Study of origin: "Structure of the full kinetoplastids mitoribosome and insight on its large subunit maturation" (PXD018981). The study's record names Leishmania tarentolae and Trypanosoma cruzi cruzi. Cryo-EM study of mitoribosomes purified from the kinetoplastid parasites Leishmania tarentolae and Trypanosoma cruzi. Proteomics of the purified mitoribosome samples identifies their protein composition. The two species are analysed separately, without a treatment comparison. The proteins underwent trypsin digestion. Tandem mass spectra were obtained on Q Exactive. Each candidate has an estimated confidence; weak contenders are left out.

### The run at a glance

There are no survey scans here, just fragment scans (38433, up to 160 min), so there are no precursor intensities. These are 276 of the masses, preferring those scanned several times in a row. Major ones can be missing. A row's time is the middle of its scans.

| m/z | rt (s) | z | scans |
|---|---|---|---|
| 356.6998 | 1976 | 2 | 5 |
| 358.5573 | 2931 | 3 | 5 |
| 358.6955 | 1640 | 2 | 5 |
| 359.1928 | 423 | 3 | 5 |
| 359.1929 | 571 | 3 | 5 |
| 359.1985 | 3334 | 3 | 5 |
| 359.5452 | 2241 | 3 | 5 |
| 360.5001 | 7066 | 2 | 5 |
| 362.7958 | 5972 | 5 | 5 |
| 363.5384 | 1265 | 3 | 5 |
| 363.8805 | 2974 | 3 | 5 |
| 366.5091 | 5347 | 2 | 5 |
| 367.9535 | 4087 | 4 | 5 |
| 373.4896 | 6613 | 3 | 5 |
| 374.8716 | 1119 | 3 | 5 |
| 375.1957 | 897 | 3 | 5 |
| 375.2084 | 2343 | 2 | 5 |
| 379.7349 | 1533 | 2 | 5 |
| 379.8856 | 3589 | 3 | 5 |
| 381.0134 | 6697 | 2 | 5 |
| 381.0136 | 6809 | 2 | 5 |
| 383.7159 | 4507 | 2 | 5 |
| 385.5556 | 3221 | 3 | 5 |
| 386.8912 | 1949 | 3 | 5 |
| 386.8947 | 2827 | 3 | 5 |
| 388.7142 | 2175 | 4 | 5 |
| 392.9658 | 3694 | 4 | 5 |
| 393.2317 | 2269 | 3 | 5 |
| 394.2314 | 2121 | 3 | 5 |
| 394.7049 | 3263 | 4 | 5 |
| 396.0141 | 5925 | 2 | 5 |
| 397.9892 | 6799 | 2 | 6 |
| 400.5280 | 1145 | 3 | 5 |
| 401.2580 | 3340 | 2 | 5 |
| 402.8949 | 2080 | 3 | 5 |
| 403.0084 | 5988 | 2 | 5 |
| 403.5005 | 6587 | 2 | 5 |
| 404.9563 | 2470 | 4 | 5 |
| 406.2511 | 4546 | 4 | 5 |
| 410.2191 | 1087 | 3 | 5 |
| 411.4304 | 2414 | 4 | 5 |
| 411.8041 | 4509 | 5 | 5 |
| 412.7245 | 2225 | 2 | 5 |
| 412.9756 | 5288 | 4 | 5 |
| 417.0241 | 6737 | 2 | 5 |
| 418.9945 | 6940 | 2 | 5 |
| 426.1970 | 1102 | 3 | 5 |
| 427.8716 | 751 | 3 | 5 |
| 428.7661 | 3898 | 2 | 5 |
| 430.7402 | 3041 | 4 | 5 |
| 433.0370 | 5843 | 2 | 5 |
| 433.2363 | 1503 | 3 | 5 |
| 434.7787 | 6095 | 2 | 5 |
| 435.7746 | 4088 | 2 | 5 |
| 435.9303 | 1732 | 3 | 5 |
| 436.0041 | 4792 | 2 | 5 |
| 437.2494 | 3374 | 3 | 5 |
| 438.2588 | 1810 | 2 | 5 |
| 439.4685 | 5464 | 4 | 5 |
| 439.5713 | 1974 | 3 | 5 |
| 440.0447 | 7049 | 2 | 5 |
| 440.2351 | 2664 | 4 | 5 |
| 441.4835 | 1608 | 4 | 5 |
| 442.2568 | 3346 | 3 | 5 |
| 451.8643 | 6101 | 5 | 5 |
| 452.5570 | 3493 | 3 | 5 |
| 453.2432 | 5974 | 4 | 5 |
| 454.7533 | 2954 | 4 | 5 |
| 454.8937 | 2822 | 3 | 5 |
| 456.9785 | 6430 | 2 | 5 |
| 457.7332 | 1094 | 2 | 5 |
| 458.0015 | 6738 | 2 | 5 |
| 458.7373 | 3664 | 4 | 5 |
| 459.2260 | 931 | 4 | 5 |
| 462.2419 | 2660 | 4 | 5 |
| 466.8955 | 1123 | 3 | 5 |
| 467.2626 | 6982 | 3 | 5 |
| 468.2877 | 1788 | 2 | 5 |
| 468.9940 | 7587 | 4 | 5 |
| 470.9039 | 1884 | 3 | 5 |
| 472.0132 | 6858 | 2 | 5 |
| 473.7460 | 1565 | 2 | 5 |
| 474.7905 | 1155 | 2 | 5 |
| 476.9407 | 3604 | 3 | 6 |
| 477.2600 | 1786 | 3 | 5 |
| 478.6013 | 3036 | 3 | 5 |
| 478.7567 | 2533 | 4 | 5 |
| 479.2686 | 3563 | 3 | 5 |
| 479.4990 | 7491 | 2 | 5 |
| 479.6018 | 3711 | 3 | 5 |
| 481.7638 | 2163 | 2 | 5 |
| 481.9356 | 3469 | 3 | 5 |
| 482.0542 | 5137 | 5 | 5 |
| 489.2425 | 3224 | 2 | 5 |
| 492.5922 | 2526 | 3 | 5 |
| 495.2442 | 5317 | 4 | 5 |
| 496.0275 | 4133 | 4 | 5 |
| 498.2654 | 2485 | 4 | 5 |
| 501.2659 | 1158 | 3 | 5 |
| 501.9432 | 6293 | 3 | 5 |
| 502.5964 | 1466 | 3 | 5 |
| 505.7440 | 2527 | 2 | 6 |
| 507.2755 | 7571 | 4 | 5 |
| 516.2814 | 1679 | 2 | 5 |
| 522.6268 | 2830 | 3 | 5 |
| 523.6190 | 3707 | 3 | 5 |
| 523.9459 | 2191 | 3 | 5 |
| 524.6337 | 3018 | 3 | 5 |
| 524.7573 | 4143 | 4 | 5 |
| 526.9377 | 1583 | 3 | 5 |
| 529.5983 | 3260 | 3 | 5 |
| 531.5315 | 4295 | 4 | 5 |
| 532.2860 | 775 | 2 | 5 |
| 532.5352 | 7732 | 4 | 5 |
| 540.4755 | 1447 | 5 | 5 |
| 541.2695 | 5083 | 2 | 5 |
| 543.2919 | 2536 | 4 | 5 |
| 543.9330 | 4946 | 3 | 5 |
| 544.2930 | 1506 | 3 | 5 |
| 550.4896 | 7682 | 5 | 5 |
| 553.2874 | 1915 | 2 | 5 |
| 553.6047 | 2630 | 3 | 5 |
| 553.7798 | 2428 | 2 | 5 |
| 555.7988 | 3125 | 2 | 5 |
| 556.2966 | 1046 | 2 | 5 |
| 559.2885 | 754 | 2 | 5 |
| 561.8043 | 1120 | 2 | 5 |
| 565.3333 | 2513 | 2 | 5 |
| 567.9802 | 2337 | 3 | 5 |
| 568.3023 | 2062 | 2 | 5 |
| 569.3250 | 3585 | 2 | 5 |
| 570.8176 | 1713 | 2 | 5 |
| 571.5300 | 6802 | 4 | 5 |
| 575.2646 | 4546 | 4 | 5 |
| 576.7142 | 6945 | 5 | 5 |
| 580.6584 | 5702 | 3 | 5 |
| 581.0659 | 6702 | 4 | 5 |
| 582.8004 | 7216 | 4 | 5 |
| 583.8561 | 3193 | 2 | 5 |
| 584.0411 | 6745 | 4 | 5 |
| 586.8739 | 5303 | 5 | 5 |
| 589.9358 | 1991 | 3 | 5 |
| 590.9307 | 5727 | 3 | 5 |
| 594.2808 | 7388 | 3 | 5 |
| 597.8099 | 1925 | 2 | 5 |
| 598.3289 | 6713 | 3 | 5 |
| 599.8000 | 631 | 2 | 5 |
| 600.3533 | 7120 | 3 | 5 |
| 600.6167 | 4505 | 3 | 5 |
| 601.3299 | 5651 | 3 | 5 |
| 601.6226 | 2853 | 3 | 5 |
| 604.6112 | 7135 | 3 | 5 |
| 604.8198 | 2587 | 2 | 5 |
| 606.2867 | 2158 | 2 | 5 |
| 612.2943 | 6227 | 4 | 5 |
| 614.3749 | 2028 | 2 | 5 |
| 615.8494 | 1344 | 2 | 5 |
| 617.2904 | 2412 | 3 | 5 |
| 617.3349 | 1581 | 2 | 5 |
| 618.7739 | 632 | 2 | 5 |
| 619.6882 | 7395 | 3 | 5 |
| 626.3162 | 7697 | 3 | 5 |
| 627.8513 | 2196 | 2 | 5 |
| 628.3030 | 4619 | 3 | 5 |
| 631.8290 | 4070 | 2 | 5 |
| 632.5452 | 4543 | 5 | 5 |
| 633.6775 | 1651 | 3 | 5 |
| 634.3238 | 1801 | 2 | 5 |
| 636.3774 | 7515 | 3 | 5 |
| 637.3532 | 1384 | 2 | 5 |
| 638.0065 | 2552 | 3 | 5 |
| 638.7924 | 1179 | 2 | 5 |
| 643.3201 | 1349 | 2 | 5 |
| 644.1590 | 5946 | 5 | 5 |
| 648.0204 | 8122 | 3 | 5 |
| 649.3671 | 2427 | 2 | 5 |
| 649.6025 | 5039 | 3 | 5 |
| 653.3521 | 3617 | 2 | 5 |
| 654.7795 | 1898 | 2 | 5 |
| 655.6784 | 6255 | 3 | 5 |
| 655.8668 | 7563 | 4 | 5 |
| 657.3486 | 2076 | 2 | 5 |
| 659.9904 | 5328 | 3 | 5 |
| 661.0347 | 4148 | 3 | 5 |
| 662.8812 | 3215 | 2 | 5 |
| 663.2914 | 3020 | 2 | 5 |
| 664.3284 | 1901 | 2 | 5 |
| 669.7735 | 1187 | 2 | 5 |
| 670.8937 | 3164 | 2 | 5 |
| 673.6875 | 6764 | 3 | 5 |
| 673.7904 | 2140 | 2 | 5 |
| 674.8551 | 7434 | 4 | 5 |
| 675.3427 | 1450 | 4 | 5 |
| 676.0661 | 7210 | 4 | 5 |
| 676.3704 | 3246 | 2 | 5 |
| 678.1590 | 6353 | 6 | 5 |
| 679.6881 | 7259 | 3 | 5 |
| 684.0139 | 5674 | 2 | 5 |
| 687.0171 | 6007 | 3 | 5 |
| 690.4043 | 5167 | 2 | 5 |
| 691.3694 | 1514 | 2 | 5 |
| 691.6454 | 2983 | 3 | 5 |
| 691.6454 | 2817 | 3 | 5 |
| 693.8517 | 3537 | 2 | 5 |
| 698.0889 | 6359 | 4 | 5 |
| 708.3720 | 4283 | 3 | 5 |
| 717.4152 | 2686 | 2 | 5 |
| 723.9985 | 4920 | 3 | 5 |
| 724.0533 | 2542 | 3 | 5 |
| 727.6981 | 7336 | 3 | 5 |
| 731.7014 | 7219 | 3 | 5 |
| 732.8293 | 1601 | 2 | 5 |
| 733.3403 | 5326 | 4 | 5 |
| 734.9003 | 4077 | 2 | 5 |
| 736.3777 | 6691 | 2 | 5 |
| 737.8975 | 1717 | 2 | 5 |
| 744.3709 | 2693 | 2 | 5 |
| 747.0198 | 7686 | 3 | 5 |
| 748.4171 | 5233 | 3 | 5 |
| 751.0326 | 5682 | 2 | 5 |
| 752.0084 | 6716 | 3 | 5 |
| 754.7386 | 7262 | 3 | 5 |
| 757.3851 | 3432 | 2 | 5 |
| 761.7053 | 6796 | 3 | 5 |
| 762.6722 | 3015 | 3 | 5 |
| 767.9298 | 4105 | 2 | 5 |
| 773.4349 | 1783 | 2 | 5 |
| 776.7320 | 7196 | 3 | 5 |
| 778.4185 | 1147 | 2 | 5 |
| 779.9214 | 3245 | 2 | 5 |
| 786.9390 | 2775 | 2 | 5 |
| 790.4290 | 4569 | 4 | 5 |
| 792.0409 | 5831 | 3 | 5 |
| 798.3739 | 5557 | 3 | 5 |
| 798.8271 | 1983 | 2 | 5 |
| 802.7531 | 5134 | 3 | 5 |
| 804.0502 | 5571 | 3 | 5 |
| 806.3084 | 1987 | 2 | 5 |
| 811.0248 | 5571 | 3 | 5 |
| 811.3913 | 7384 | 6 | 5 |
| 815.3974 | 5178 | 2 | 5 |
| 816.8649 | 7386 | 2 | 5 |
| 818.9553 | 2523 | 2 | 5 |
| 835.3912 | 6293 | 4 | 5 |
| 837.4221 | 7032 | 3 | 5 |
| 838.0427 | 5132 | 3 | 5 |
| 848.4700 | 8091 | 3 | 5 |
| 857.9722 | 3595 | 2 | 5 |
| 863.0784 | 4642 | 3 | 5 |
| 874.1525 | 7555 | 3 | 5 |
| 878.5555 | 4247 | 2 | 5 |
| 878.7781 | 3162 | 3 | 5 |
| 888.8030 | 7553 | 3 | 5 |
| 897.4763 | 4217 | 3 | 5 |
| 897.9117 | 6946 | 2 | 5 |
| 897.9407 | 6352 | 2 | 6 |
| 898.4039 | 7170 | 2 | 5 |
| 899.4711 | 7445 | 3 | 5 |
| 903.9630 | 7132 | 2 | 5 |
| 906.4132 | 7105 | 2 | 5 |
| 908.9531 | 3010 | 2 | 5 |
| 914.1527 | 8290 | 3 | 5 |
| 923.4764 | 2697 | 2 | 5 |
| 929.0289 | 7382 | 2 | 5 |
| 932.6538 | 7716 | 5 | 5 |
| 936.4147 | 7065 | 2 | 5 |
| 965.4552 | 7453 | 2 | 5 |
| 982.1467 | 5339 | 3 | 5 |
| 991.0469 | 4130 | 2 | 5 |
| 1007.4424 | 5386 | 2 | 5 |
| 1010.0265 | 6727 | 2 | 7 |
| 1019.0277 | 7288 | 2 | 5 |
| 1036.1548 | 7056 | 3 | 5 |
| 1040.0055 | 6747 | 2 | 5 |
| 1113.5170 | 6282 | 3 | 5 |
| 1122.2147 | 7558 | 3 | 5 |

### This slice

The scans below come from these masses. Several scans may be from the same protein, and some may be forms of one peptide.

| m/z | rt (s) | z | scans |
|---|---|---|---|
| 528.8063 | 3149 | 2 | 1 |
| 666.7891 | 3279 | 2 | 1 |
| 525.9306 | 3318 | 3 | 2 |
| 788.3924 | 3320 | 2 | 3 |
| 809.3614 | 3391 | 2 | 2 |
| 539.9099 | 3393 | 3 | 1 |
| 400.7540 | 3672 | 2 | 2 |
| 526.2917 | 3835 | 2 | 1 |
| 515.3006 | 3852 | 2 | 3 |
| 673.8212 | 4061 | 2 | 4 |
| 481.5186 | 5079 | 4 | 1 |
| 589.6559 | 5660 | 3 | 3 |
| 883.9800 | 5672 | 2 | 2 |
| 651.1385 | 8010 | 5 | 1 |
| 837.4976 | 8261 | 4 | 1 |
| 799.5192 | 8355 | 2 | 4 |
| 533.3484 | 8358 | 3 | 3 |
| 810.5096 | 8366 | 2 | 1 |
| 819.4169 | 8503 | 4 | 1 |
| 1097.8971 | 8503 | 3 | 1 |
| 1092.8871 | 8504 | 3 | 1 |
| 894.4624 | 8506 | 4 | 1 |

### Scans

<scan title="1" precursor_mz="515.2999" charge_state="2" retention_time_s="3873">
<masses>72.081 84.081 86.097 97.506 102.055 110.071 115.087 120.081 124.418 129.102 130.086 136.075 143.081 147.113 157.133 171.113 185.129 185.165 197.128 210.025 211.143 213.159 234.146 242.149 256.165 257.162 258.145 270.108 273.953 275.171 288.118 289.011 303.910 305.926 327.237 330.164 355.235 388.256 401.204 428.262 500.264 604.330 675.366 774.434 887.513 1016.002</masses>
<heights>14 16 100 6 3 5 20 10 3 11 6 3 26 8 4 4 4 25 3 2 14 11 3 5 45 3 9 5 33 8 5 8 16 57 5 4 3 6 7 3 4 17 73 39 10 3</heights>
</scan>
Peptide: AALVASELQK
Reliability: high
What each peak is: immonium L/I at 86.097 | y6+ at 675.366 | b3+ at 256.165 | y7+ at 774.434 | b2+ at 143.081 | int(LV-CO) at 185.165 | a2+ at 115.087 | y5+ at 604.330 | immonium K-NH3 at 84.081 | immonium V at 72.081 | y1-H2O+ at 129.102 | int(LV) at 213.159 | y8+ at 887.513 | y2-NH3+ at 258.145 | y1+ at 147.113 | y2+ at 275.171 | int(ASEL) at 401.204 | y3+ at 388.256 | y1-NH3+ at 130.086 | int(ASE) at 288.118 | int(ASE-H2O) at 270.108 | int(LQ) at 242.149 | a4+ at 327.237 | int(VA) at 171.113 | int(AL-CO) at 157.133 | int(AL) at 185.129 | int(SEL) at 330.164 | b4+ at 355.235 | y2-H2O+ at 257.162 | immonium E at 102.055

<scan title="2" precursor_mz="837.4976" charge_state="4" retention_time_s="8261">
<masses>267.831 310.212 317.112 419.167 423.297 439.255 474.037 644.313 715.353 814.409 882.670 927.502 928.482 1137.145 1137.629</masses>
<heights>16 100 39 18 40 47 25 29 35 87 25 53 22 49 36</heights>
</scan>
Peptide: LVPVLLPLLDPPIAKGVNVSAAQLIVASGHTSR via the M+1 peak
Reliability: low
What each peak is: b3+ at 310.212 | y8+ at 814.409 | y9+ at 927.502 | y23++ at 1137.145 | int(PLLD) at 439.255 | int(PVLL) at 423.297 | y7+ at 715.353 | y6+ at 644.313

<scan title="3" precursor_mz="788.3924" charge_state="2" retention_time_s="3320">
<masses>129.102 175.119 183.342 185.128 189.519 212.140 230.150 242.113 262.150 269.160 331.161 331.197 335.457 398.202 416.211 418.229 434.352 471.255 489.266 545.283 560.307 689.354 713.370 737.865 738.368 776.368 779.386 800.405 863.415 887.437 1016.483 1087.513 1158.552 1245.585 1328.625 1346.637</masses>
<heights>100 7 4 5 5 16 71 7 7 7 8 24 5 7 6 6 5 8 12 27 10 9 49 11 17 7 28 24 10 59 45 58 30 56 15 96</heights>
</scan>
Peptide: TKTSAAESSPAPWSR
Reliability: high
What each peak is: y13+ at 1346.637 | b2+ at 230.150 | y8+ at 887.437 | y10+ at 1087.513 | y12+ at 1245.585 | y6+ at 713.370 | y9+ at 1016.483 | y11+ at 1158.552 | parent-H2O++ at 779.386 | y4+ at 545.283 | y7+ at 800.405 | b3+ at 331.197 | y14++ isotope at 738.368 | b2-H2O+ at 212.140 | y13-H2O+ at 1328.625 | b5+ at 489.266 | y14++ at 737.865 | b9+ at 863.415 | b6+ at 560.307 | int(TSAA) at 331.161 | b5-H2O+ at 471.255 | y2+ at 262.150 | y1+ at 175.119 | b4+ at 418.229

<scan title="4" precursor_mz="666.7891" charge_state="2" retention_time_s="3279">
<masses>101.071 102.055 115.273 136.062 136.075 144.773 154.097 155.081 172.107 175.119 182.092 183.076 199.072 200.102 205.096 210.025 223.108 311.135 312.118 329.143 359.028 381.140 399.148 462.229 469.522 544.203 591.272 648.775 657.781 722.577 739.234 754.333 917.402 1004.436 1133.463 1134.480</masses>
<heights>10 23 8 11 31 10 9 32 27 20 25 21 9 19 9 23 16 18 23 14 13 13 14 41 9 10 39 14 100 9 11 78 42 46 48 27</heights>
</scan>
Peptide: QAESYYESAER
Reliability: high
What each peak is: parent-H2O++ at 657.781 | y6+ at 754.333 | y9+ at 1133.463 | y8+ at 1004.436 | y7+ at 917.402 | y4+ at 462.229 | y5+ at 591.272 | immonium Y at 136.075 | a2+ at 172.107 | b2-H2O+ at 182.092 | immonium E at 102.055 | b3-NH3+ at 312.118 | b2-NH3+ at 183.076 | y1+ at 175.119 | b2+ at 200.102 | b3-H2O+ at 311.135 | b3+ at 329.143 | b4-NH3+ at 399.148 | a1+ at 101.071

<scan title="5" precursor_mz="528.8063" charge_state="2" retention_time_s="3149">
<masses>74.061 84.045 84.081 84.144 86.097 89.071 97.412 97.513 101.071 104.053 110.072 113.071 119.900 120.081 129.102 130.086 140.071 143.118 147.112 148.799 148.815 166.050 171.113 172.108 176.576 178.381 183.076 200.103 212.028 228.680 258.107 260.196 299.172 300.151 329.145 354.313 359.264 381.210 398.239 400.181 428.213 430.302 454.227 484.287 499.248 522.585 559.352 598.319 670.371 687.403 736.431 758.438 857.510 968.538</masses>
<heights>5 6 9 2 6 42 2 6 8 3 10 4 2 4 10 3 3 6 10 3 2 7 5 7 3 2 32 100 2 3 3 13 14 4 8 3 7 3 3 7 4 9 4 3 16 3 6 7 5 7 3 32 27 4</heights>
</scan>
Peptide: AQVAQEAVLK
Reliability: high
What each peak is: b2+ at 200.103 | b2-NH3+ at 183.076 | y7+ at 758.438 | y8+ at 857.510 | b3+ at 299.172 | y2+ at 260.196 | y1-H2O+ at 129.102 | y1+ at 147.112 | y4+ at 430.302 | immonium K-NH3 at 84.081 | int(AQE) at 329.145 | immonium Q at 101.071 | int(AQEA) at 400.181 | y3+ at 359.264 | a2+ at 172.108 | y6+ at 687.403 | int(VA-CO) at 143.118 | immonium E-H2O at 84.045 | immonium L/I at 86.097 | int(VA) at 171.113 | y6-NH3+ at 670.371 | int(VAQE) at 428.213 | y9-NH3+ at 968.538 | y9-H2O++ at 484.287 | y1-NH3+ at 130.086 | int(QE) at 258.107

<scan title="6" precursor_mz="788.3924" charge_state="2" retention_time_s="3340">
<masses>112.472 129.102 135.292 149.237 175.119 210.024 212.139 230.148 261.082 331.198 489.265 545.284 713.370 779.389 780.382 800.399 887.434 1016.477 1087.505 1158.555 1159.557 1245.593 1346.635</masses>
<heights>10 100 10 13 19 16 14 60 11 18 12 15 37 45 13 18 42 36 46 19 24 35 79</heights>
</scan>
Same precursor as scan 3 and at about the same time. Recurring here: that scan's y6+, y7+, y8+, y9+, y10+, y11+, y12+ and y13+.
Peptide: TKTSAAESSPAPWSR
Reliability: high
What each peak is: y13+ at 1346.635 | b2+ at 230.148 | y10+ at 1087.505 | parent-H2O++ at 779.389 | y8+ at 887.434 | y6+ at 713.370 | y9+ at 1016.477 | y12+ at 1245.593 | y11+ isotope at 1159.557 | y1+ at 175.119 | y11+ at 1158.555 | b3+ at 331.198 | y7+ at 800.399 | y4+ at 545.284 | b2-H2O+ at 212.139 | b5+ at 489.265

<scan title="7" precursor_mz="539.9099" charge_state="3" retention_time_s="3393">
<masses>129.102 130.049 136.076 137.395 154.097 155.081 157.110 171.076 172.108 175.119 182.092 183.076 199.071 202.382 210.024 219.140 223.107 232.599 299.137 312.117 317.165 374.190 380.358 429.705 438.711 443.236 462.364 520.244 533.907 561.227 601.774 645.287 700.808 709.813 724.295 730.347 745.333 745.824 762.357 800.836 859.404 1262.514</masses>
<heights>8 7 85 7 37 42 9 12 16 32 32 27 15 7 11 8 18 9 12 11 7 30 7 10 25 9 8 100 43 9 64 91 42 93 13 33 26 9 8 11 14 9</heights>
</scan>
Peptide: QAESYYESAERER
Reliability: high
What each peak is: y8++ at 520.244 | y11++ at 709.813 | y10++ at 645.287 | immonium Y at 136.076 | y9++ at 601.774 | parent-H2O+++ at 533.907 | y11-H2O++ at 700.808 | y6-NH3+ at 730.347 | b2-H2O+ at 182.092 | y1+ at 175.119 | y6++ at 374.190 | b2-NH3+ at 183.076 | y12++ at 745.333 | y7++ at 438.711 | a2+ at 172.108 | b6-H2O+ at 724.295 | b3-NH3+ at 312.117 | y7-H2O++ at 429.705 | y3-NH3+ at 443.236 | b5-H2O+ at 561.227

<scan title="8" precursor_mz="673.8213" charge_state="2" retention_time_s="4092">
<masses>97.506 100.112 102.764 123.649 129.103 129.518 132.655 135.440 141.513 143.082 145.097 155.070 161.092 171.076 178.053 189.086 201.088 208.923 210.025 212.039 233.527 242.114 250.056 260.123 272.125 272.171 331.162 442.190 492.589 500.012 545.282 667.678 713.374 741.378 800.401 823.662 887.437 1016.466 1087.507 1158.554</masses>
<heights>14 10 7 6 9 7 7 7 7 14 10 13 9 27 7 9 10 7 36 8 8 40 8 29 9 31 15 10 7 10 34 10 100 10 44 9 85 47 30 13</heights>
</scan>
Against scan 3, the neutral mass is about 229.14 Da lighter. Shared peaks include scan 3's y4+, y6+, y7+, y8+, y9+, y10+ and y11+. Moved by the same mass: that scan's b4+ to 189.086 (b2+ here), b5+ to 260.123 (b3+ here), b6+ to 331.162 (b4+ here).
Peptide: TSAAESSPAPWSR
Reliability: high
What each peak is: y6+ at 713.374 | y8+ at 887.437 | y9+ at 1016.466 | y7+ at 800.401 | b3-H2O+ at 242.114 | y4+ at 545.282 | y10+ at 1087.507 | b3+ at 260.123 | b2-H2O+ at 171.076 | b4+ at 331.162 | int(AA) at 143.082 | y11+ at 1158.554 | b5-H2O+ at 442.190 | int(AE) at 201.088 | int(AAE) at 272.125 | a2+ at 161.092 | b2+ at 189.086

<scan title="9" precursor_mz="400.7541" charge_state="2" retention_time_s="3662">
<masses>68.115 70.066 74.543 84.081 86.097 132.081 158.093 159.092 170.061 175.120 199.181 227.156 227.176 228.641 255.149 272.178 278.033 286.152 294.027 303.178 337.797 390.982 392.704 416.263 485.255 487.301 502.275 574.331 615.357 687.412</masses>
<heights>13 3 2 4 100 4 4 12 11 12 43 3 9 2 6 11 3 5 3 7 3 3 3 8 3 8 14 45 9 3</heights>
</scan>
Peptide: LLSAIGAR
Reliability: fairly high
What each peak is: immonium L/I at 86.097 | y6+ at 574.331 | a2+ at 199.181 | y1+ at 175.120 | b2+ at 227.176 | y4+ at 416.263 | y5+ at 487.301 | y3+ at 303.178 | y3-NH3+ at 286.152 | y1-NH3+ at 158.093 | y7+ at 687.412

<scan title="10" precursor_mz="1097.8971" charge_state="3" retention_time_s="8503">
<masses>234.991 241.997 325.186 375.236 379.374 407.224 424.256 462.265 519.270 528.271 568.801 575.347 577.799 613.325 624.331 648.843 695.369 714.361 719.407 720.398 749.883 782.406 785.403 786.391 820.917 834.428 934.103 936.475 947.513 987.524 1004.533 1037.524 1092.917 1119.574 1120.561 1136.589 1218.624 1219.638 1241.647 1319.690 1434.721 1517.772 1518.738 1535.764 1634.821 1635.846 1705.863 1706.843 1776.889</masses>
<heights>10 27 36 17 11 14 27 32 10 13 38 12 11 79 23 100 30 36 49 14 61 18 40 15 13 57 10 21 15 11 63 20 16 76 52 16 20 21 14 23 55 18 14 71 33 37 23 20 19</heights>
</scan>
Peptide: NPLVAEASTATVAAM[Oxidation]AAAVTDTVDGLDGSLSSIR via the M+1 peak
Reliability: fairly high
What each peak is: y11+ at 1119.574 | y15+ at 1535.764 | y10+ at 1004.533 | y8+ at 834.428 | y14+ at 1434.721 | y7+ at 719.407 | b3+ at 325.186 | y16+ at 1634.821 | y4+ at 462.265 | b7+ at 695.369 | b4+ at 424.256 | y13+ at 1319.690 | y17+ at 1705.863 | b6+ at 624.331 | b10-H2O+ at 936.475 | y12+ isotope at 1219.638 | y12+ at 1218.624 | b11-H2O+ at 1037.524 | y18+ at 1776.889 | y15-H2O+ at 1517.772 | b8+ at 782.406 | y3+ at 375.236 | b12-H2O+ at 1136.589 | y9+ at 947.513 | y15-NH3+ at 1518.738 | b4-NH3+ at 407.224 | y5+ at 575.347 | y10-NH3+ at 987.524

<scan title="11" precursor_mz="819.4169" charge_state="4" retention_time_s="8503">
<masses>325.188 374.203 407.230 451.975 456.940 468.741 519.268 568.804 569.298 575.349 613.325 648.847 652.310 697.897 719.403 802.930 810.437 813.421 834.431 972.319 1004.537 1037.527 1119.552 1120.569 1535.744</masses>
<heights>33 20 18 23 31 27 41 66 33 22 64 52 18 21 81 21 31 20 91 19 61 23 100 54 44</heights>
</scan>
Peptide: NPLVAEASTATVAAMAAAVTDTVDGLDGSLSSIR
Reliability: low
What each peak is: y11+ at 1119.552 | y8+ at 834.431 | y7+ at 719.403 | y10+ at 1004.537 | y15+ at 1535.744 | b3+ at 325.188 | b11-H2O+ at 1037.527 | y5+ at 575.349 | b4-NH3+ at 407.230

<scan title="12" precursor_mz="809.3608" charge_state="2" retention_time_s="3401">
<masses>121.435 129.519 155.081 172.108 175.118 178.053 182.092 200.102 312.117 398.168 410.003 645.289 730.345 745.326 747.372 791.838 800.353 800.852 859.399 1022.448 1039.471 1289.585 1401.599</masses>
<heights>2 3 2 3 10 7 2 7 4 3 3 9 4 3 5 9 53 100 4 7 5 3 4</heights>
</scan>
Same neutral mass as scan 7, in a different charge state and at about the same time. Recurring here: that scan's y1+, y10++ and y12++.
Peptide: QAESYYESAERER
Reliability: high
What each peak is: parent-NH3++ at 800.852 | parent-H2O++ at 800.353 | y1+ at 175.118 | y10++ at 645.289 | b2+ at 200.102 | y8-NH3+ at 1022.448 | y6+ at 747.372 | y8+ at 1039.471 | y11-NH3+ at 1401.599 | y6-NH3+ at 730.345 | b3-NH3+ at 312.117 | y10+ at 1289.585 | y12++ at 745.326 | a2+ at 172.108 | b4-H2O+ at 398.168 | b2-H2O+ at 182.092

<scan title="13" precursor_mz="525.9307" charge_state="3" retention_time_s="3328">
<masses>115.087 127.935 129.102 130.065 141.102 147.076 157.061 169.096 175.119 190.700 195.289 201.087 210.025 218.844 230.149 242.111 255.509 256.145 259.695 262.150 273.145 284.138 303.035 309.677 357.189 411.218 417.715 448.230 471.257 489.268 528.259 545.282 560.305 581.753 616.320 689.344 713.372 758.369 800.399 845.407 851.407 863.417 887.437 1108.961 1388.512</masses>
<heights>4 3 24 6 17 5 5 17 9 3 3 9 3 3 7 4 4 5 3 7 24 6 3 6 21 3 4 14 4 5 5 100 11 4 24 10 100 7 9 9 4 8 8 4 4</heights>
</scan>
Same neutral mass as scan 3, at another charge and at about the same time. Shared peaks include that scan's b6+, b9+, y1+, y2+, y4+, y6+, y7+ and y8+.
Peptide: TKTSAAESSPAPWSR
Reliability: high
What each peak is: y4+ at 545.282 | y6+ at 713.372 | y5+ at 616.320 | y4++ at 273.145 | y6++ at 357.189 | int(PA) at 169.096 | int(PA-CO) at 141.102 | y3+ at 448.230 | b6+ at 560.305 | b7+ at 689.344 | y1+ at 175.119 | int(AE) at 201.087 | y7+ at 800.399 | b9-H2O+ at 845.407 | y8+ at 887.437 | b9+ at 863.417 | y2+ at 262.150 | b8-H2O+ at 758.369 | b2+ at 230.149 | int(PW) at 284.138 | int(PW-CO) at 256.145 | b5+ at 489.268 | y4-NH3+ at 528.259 | b5-H2O+ at 471.257

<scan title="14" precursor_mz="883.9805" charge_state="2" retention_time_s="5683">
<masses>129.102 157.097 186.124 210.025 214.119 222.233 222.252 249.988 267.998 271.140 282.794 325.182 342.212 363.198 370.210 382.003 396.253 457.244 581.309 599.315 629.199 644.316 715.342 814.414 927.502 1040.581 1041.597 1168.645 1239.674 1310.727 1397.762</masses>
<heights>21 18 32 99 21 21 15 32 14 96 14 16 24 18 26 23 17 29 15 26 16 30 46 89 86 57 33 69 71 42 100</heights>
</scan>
Peptide: GVNVSAAQLIVASGHTSR
Reliability: high
What each peak is: y14+ at 1397.762 | b3+ at 271.140 | y8+ at 814.414 | y9+ at 927.502 | y12+ at 1239.674 | y11+ at 1168.645 | y10+ at 1040.581 | y7+ at 715.342 | y13+ at 1310.727 | int(VN-CO) at 186.124 | y6+ at 644.316 | b5+ at 457.244 | b7+ at 599.315 | b4+ at 370.210 | a4+ at 342.212 | int(VN) at 214.119 | a2+ at 129.102 | b2+ at 157.097 | y3+ at 363.198 | b7-H2O+ at 581.309

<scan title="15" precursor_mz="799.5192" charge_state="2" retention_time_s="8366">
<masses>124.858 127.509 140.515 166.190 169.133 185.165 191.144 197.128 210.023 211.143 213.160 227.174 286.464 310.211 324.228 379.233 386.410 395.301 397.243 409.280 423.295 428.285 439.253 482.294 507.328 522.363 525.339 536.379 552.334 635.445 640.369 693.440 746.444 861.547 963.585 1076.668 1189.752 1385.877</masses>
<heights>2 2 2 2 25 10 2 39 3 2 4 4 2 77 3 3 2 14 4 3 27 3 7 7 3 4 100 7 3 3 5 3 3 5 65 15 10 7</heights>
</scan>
Peptide: LVPVLLPLLDPPIAK
Reliability: high
What each peak is: y5+ at 525.339 | b3+ at 310.211 | y9+ at 963.585 | int(VP) at 197.128 | int(PVLL) at 423.295 | int(VP-CO) at 169.133 | y10+ at 1076.668 | y11+ at 1189.752 | a2+ at 185.165 | int(PLLD) at 439.253 | y9++ at 482.294 | y13+ at 1385.877 | y6+ at 640.369 | b5+ at 522.363 | b2+ at 213.160 | int(LL) at 227.174 | int(LLP) at 324.228 | b6+ at 635.445 | y13++ at 693.440 | b4+ at 409.280 | int(PPIA) at 379.233 | y4+ at 428.285 | int(LP) at 211.143

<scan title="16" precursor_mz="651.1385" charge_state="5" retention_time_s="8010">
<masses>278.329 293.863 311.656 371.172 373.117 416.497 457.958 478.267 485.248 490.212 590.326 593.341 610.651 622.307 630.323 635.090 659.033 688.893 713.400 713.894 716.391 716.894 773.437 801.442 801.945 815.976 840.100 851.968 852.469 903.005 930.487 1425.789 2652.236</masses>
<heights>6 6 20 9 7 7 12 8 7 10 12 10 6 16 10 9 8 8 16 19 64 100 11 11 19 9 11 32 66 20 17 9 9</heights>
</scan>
Peptide: RNDVHLPDC[Carbamidomethyl]PVMAHALPLTALAEHSAFLR
Reliability: low
What each peak is: b5++ at 311.656 | y8+ at 930.487 | b5+ at 622.307 | y13++ at 713.400 | y5+ at 593.341 | y13+ at 1425.789 | b4+ at 485.248

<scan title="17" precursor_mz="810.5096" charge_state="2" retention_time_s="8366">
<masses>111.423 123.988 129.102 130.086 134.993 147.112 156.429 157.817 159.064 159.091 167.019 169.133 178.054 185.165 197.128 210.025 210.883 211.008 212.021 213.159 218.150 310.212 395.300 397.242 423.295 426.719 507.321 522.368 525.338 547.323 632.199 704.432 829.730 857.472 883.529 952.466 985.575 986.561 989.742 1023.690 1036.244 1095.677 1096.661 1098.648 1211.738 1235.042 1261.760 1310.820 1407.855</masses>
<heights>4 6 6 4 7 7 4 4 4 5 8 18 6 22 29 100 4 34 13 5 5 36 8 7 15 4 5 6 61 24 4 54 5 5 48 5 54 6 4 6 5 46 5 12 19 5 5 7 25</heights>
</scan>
Against scan 15, this peptide measures about 21.98 Da heavier. Shared peaks include scan 15's b2+, b3+, b5+ and y5+. Shifted by that mass, divided by the ion's charge: that scan's y9+ to 985.575, y10+ to 1098.648, y11+ to 1211.738, y13+ to 1407.855, y13++ to 704.432.
Peptide: LVPVLLPLLDPPIAK, carrying a sodium ion in place of a proton (+21.982 Da) at an undetermined site
Reliability: fairly high
What each peak is: y5+ at 525.338 | y13++ at 704.432 | y9+ at 985.575 | b10+ at 1095.677 | b3+ at 310.212 | int(VP) at 197.128 | y13+ at 1407.855 | a2+ at 185.165 | y11+ at 1211.738 | int(VP-CO) at 169.133 | int(PVLL) at 423.295 | y10+ at 1098.648 | y1+ at 147.112 | y12+ at 1310.820 | b5+ at 522.368 | y1-H2O+ at 129.102 | y2+ at 218.150 | b2+ at 213.159 | y1-NH3+ at 130.086

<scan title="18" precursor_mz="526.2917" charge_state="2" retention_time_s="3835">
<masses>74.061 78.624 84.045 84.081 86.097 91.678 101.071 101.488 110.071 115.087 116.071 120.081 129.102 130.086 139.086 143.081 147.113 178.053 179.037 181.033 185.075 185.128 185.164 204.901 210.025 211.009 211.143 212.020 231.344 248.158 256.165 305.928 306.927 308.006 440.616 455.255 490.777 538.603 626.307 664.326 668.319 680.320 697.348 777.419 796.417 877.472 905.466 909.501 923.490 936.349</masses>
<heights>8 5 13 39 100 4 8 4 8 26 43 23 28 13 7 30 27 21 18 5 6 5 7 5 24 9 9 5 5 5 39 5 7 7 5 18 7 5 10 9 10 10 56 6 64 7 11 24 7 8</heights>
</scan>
Compared with scan 1, this peptide measures about 21.98 Da heavier. Recurring here: that scan's b2+, b3+ and y1+. Moved by the same mass: scan 1's y5+ to 626.307, y6+ to 697.348, y7+ to 796.417, y8+ to 909.501.
Peptide: AALVASELQK plus a sodium ion in place of a proton (+21.982 Da), site not determined
Reliability: fairly high
What each peak is: immonium L/I at 86.097 | y7+ at 796.417 | y6+ at 697.348 | b3+ at 256.165 | immonium K-NH3 at 84.081 | b2+ at 143.081 | y1-H2O+ at 129.102 | y1+ at 147.113 | a2+ at 115.087 | y8+ at 909.501 | y8++ at 455.255 | y1-NH3+ at 130.086 | immonium Q-NH3 at 84.045 | b9+ at 905.466 | y5+ at 626.307 | y6-NH3+ at 680.320 | b7+ at 664.326 | immonium Q at 101.071 | y9++ at 490.777 | a9+ at 877.472 | int(AL) at 185.128

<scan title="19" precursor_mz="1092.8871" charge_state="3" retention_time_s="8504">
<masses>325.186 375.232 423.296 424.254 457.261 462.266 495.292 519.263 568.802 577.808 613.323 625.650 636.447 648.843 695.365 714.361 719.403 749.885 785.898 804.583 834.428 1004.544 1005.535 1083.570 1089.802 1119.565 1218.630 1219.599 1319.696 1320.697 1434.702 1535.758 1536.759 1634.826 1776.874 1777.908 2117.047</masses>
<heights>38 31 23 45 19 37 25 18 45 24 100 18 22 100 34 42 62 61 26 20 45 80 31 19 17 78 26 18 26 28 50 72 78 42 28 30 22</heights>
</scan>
Peptide: NPLVAEASTATVAAMAAAVTDTVDGLDGSLSSIR via the M+2 peak
Reliability: fairly high
What each peak is: y10+ at 1004.544 | y15+ isotope at 1536.759 | y11+ at 1119.565 | y15+ at 1535.758 | y7+ at 719.403 | y14+ at 1434.702 | b4+ at 424.254 | y8+ at 834.428 | y16+ at 1634.826 | b3+ at 325.186 | y4+ at 462.266 | b7+ at 695.365 | y3+ at 375.232 | y13+ isotope at 1320.697 | y18+ at 1776.874 | y13+ at 1319.696 | y12+ at 1218.630 | b5+ at 495.292

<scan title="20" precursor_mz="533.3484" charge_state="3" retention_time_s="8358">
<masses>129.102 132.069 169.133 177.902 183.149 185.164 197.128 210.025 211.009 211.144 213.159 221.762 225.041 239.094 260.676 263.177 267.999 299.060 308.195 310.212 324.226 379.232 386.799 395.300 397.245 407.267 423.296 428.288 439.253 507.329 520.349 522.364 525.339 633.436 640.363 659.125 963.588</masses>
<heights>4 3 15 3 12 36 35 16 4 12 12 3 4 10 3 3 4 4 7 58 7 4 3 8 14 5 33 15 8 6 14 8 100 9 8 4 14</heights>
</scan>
Same neutral mass as scan 15, at another charge and at about the same time. The peaks in common include that scan's b2+, b3+, b5+, y4+, y5+, y6+ and y9+.
Peptide: LVPVLLPLLDPPIAK
Reliability: high
What each peak is: y5+ at 525.339 | b3+ at 310.212 | a2+ at 185.164 | int(VP) at 197.128 | int(PVLL) at 423.296 | int(VP-CO) at 169.133 | y4+ at 428.288 | y9+ at 963.588 | int(PVLLP) at 520.349 | int(LP) at 211.144 | int(LP-CO) at 183.149 | b2+ at 213.159 | int(PVLLPL) at 633.436 | y6+ at 640.363 | b5+ at 522.364 | int(PLLD) at 439.253 | int(PPI) at 308.195 | int(LLP) at 324.226 | int(PPIA) at 379.232 | y1-H2O+ at 129.102 | y5++ at 263.177

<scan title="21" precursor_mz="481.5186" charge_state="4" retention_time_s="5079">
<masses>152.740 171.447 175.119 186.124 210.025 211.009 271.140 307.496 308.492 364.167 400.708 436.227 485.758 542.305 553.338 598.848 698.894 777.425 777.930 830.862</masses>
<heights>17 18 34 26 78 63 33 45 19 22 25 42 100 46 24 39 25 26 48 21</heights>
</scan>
Peptide: GVNVSAAQLIVASGHTSRR
Reliability: fairly high
What each peak is: y9++ at 485.758 | y15++ isotope at 777.930 | y10++ at 542.305 | y8++ at 436.227 | y11++ at 598.848 | y1+ at 175.119 | b3+ at 271.140 | y15++ at 777.425 | y7++ at 400.708

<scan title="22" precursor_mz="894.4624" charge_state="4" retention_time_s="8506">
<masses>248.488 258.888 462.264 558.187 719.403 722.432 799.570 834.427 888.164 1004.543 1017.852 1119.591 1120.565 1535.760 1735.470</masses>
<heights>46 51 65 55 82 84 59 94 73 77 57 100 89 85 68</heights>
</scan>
Peptide: AARNPLVAEASTATVAAMAAAVTDTVDGLDGSLSSIR via the M+2 peak
Reliability: low
What each peak is: y8+ at 834.427 | y15+ at 1535.760 | b7+ at 722.432 | y7+ at 719.403 | y10+ at 1004.543 | y4+ at 462.264

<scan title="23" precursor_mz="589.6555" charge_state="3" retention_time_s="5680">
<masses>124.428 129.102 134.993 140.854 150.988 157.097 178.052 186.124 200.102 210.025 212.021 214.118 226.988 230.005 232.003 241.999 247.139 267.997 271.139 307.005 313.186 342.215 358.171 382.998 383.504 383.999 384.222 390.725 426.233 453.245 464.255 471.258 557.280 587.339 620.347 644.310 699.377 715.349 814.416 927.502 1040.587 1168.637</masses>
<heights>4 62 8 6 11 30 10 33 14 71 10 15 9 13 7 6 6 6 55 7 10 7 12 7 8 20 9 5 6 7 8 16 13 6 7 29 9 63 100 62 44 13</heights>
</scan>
The same neutral mass as scan 14, in a different charge state and at about the same time. Recurring here: scan 14's b2+, b3+, y6+, y7+, y8+, y9+, y10+ and y11+.
Peptide: GVNVSAAQLIVASGHTSR
Reliability: high
What each peak is: y8+ at 814.416 | y7+ at 715.349 | y9+ at 927.502 | a2+ at 129.102 | b3+ at 271.139 | y10+ at 1040.587 | int(VN-CO) at 186.124 | b2+ at 157.097 | y6+ at 644.310 | int(VN) at 214.118 | int(AQ) at 200.102 | y5+ at 557.280 | y11+ at 1168.637 | int(SAAQ) at 358.171 | int(VNV) at 313.186 | y14++ at 699.377 | int(AAQL) at 384.222 | y9++ at 464.255 | y12++ at 620.347

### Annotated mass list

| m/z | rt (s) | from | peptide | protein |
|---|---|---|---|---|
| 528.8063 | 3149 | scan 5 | AQVAQEAVLK | Manganese/iron superoxide dismutase C-terminal domain-containing protein (A0A2V2V2M4) |
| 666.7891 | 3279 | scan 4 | QAESYYESAER | Manganese/iron superoxide dismutase C-terminal domain-containing protein (A0A2V2V2M4) |
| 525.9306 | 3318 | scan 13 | TKTSAAESSPAPWSR | Manganese/iron superoxide dismutase C-terminal domain-containing protein (A0A2V2V2M4) |
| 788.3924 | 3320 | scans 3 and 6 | TKTSAAESSPAPWSR | Manganese/iron superoxide dismutase C-terminal domain-containing protein (A0A2V2V2M4) |
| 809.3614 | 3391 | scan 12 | QAESYYESAERER | Manganese/iron superoxide dismutase C-terminal domain-containing protein (A0A2V2V2M4) |
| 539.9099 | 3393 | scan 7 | QAESYYESAERER | Manganese/iron superoxide dismutase C-terminal domain-containing protein (A0A2V2V2M4) |
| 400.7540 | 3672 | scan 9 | LLSAIGAR | Manganese/iron superoxide dismutase C-terminal domain-containing protein (A0A2V2V2M4) |
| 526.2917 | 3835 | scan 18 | AALVASELQK plus a sodium ion in place of a proton (+21.982 Da), site not determined | Manganese/iron superoxide dismutase C-terminal domain-containing protein (A0A2V2V2M4) |
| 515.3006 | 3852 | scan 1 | AALVASELQK | Manganese/iron superoxide dismutase C-terminal domain-containing protein (A0A2V2V2M4) |
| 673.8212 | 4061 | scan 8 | TSAAESSPAPWSR | Manganese/iron superoxide dismutase C-terminal domain-containing protein (A0A2V2V2M4) |
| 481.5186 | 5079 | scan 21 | GVNVSAAQLIVASGHTSRR | Manganese/iron superoxide dismutase C-terminal domain-containing protein (A0A2V2V2M4) |
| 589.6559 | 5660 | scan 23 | GVNVSAAQLIVASGHTSR | Manganese/iron superoxide dismutase C-terminal domain-containing protein (A0A2V2V2M4) |
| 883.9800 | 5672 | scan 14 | GVNVSAAQLIVASGHTSR | Manganese/iron superoxide dismutase C-terminal domain-containing protein (A0A2V2V2M4) |
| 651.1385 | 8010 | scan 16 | RNDVHLPDC[Carbamidomethyl]PVMAHALPLTALAEHSAFLR (uncertain) | Manganese/iron superoxide dismutase C-terminal domain-containing protein (A0A2V2V2M4), if the peptide is right |
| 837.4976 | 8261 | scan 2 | LVPVLLPLLDPPIAKGVNVSAAQLIVASGHTSR via the M+1 peak (uncertain) | Manganese/iron superoxide dismutase C-terminal domain-containing protein (A0A2V2V2M4), if the peptide is right |
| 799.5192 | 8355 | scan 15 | LVPVLLPLLDPPIAK | Manganese/iron superoxide dismutase C-terminal domain-containing protein (A0A2V2V2M4) |
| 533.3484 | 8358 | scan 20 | LVPVLLPLLDPPIAK | Manganese/iron superoxide dismutase C-terminal domain-containing protein (A0A2V2V2M4) |
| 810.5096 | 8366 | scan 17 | LVPVLLPLLDPPIAK with a sodium ion in place of a proton (+21.982 Da) (unlocalised) | Manganese/iron superoxide dismutase C-terminal domain-containing protein (A0A2V2V2M4) |
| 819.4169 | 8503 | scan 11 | NPLVAEASTATVAAMAAAVTDTVDGLDGSLSSIR (uncertain) | Manganese/iron superoxide dismutase C-terminal domain-containing protein (A0A2V2V2M4), if the peptide is right |
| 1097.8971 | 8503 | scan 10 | NPLVAEASTATVAAM[Oxidation]AAAVTDTVDGLDGSLSSIR via the M+1 peak | Manganese/iron superoxide dismutase C-terminal domain-containing protein (A0A2V2V2M4) |
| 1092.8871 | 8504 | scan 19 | NPLVAEASTATVAAMAAAVTDTVDGLDGSLSSIR via the M+2 peak | Manganese/iron superoxide dismutase C-terminal domain-containing protein (A0A2V2V2M4) |
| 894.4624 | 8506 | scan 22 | AARNPLVAEASTATVAAMAAAVTDTVDGLDGSLSSIR via the M+2 peak (uncertain) | Manganese/iron superoxide dismutase C-terminal domain-containing protein (A0A2V2V2M4), if the peptide is right |

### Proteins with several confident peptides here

- Scans 1, 3, 4, 5, 6, 7, 8, 9, 10, 12, 13, 14, 15, 17, 18, 19, 20, 21 and 23: 11 peptides of Manganese/iron superoxide dismutase C-terminal domain-containing protein (C3747_356g14, A0A2V2V2M4, Trypanosoma cruzi). These scans cover residues 16-59, 199-221, 225-268 and 280-292 of its 449 residues. Scans 2, 11, 16 and 22 may belong here too.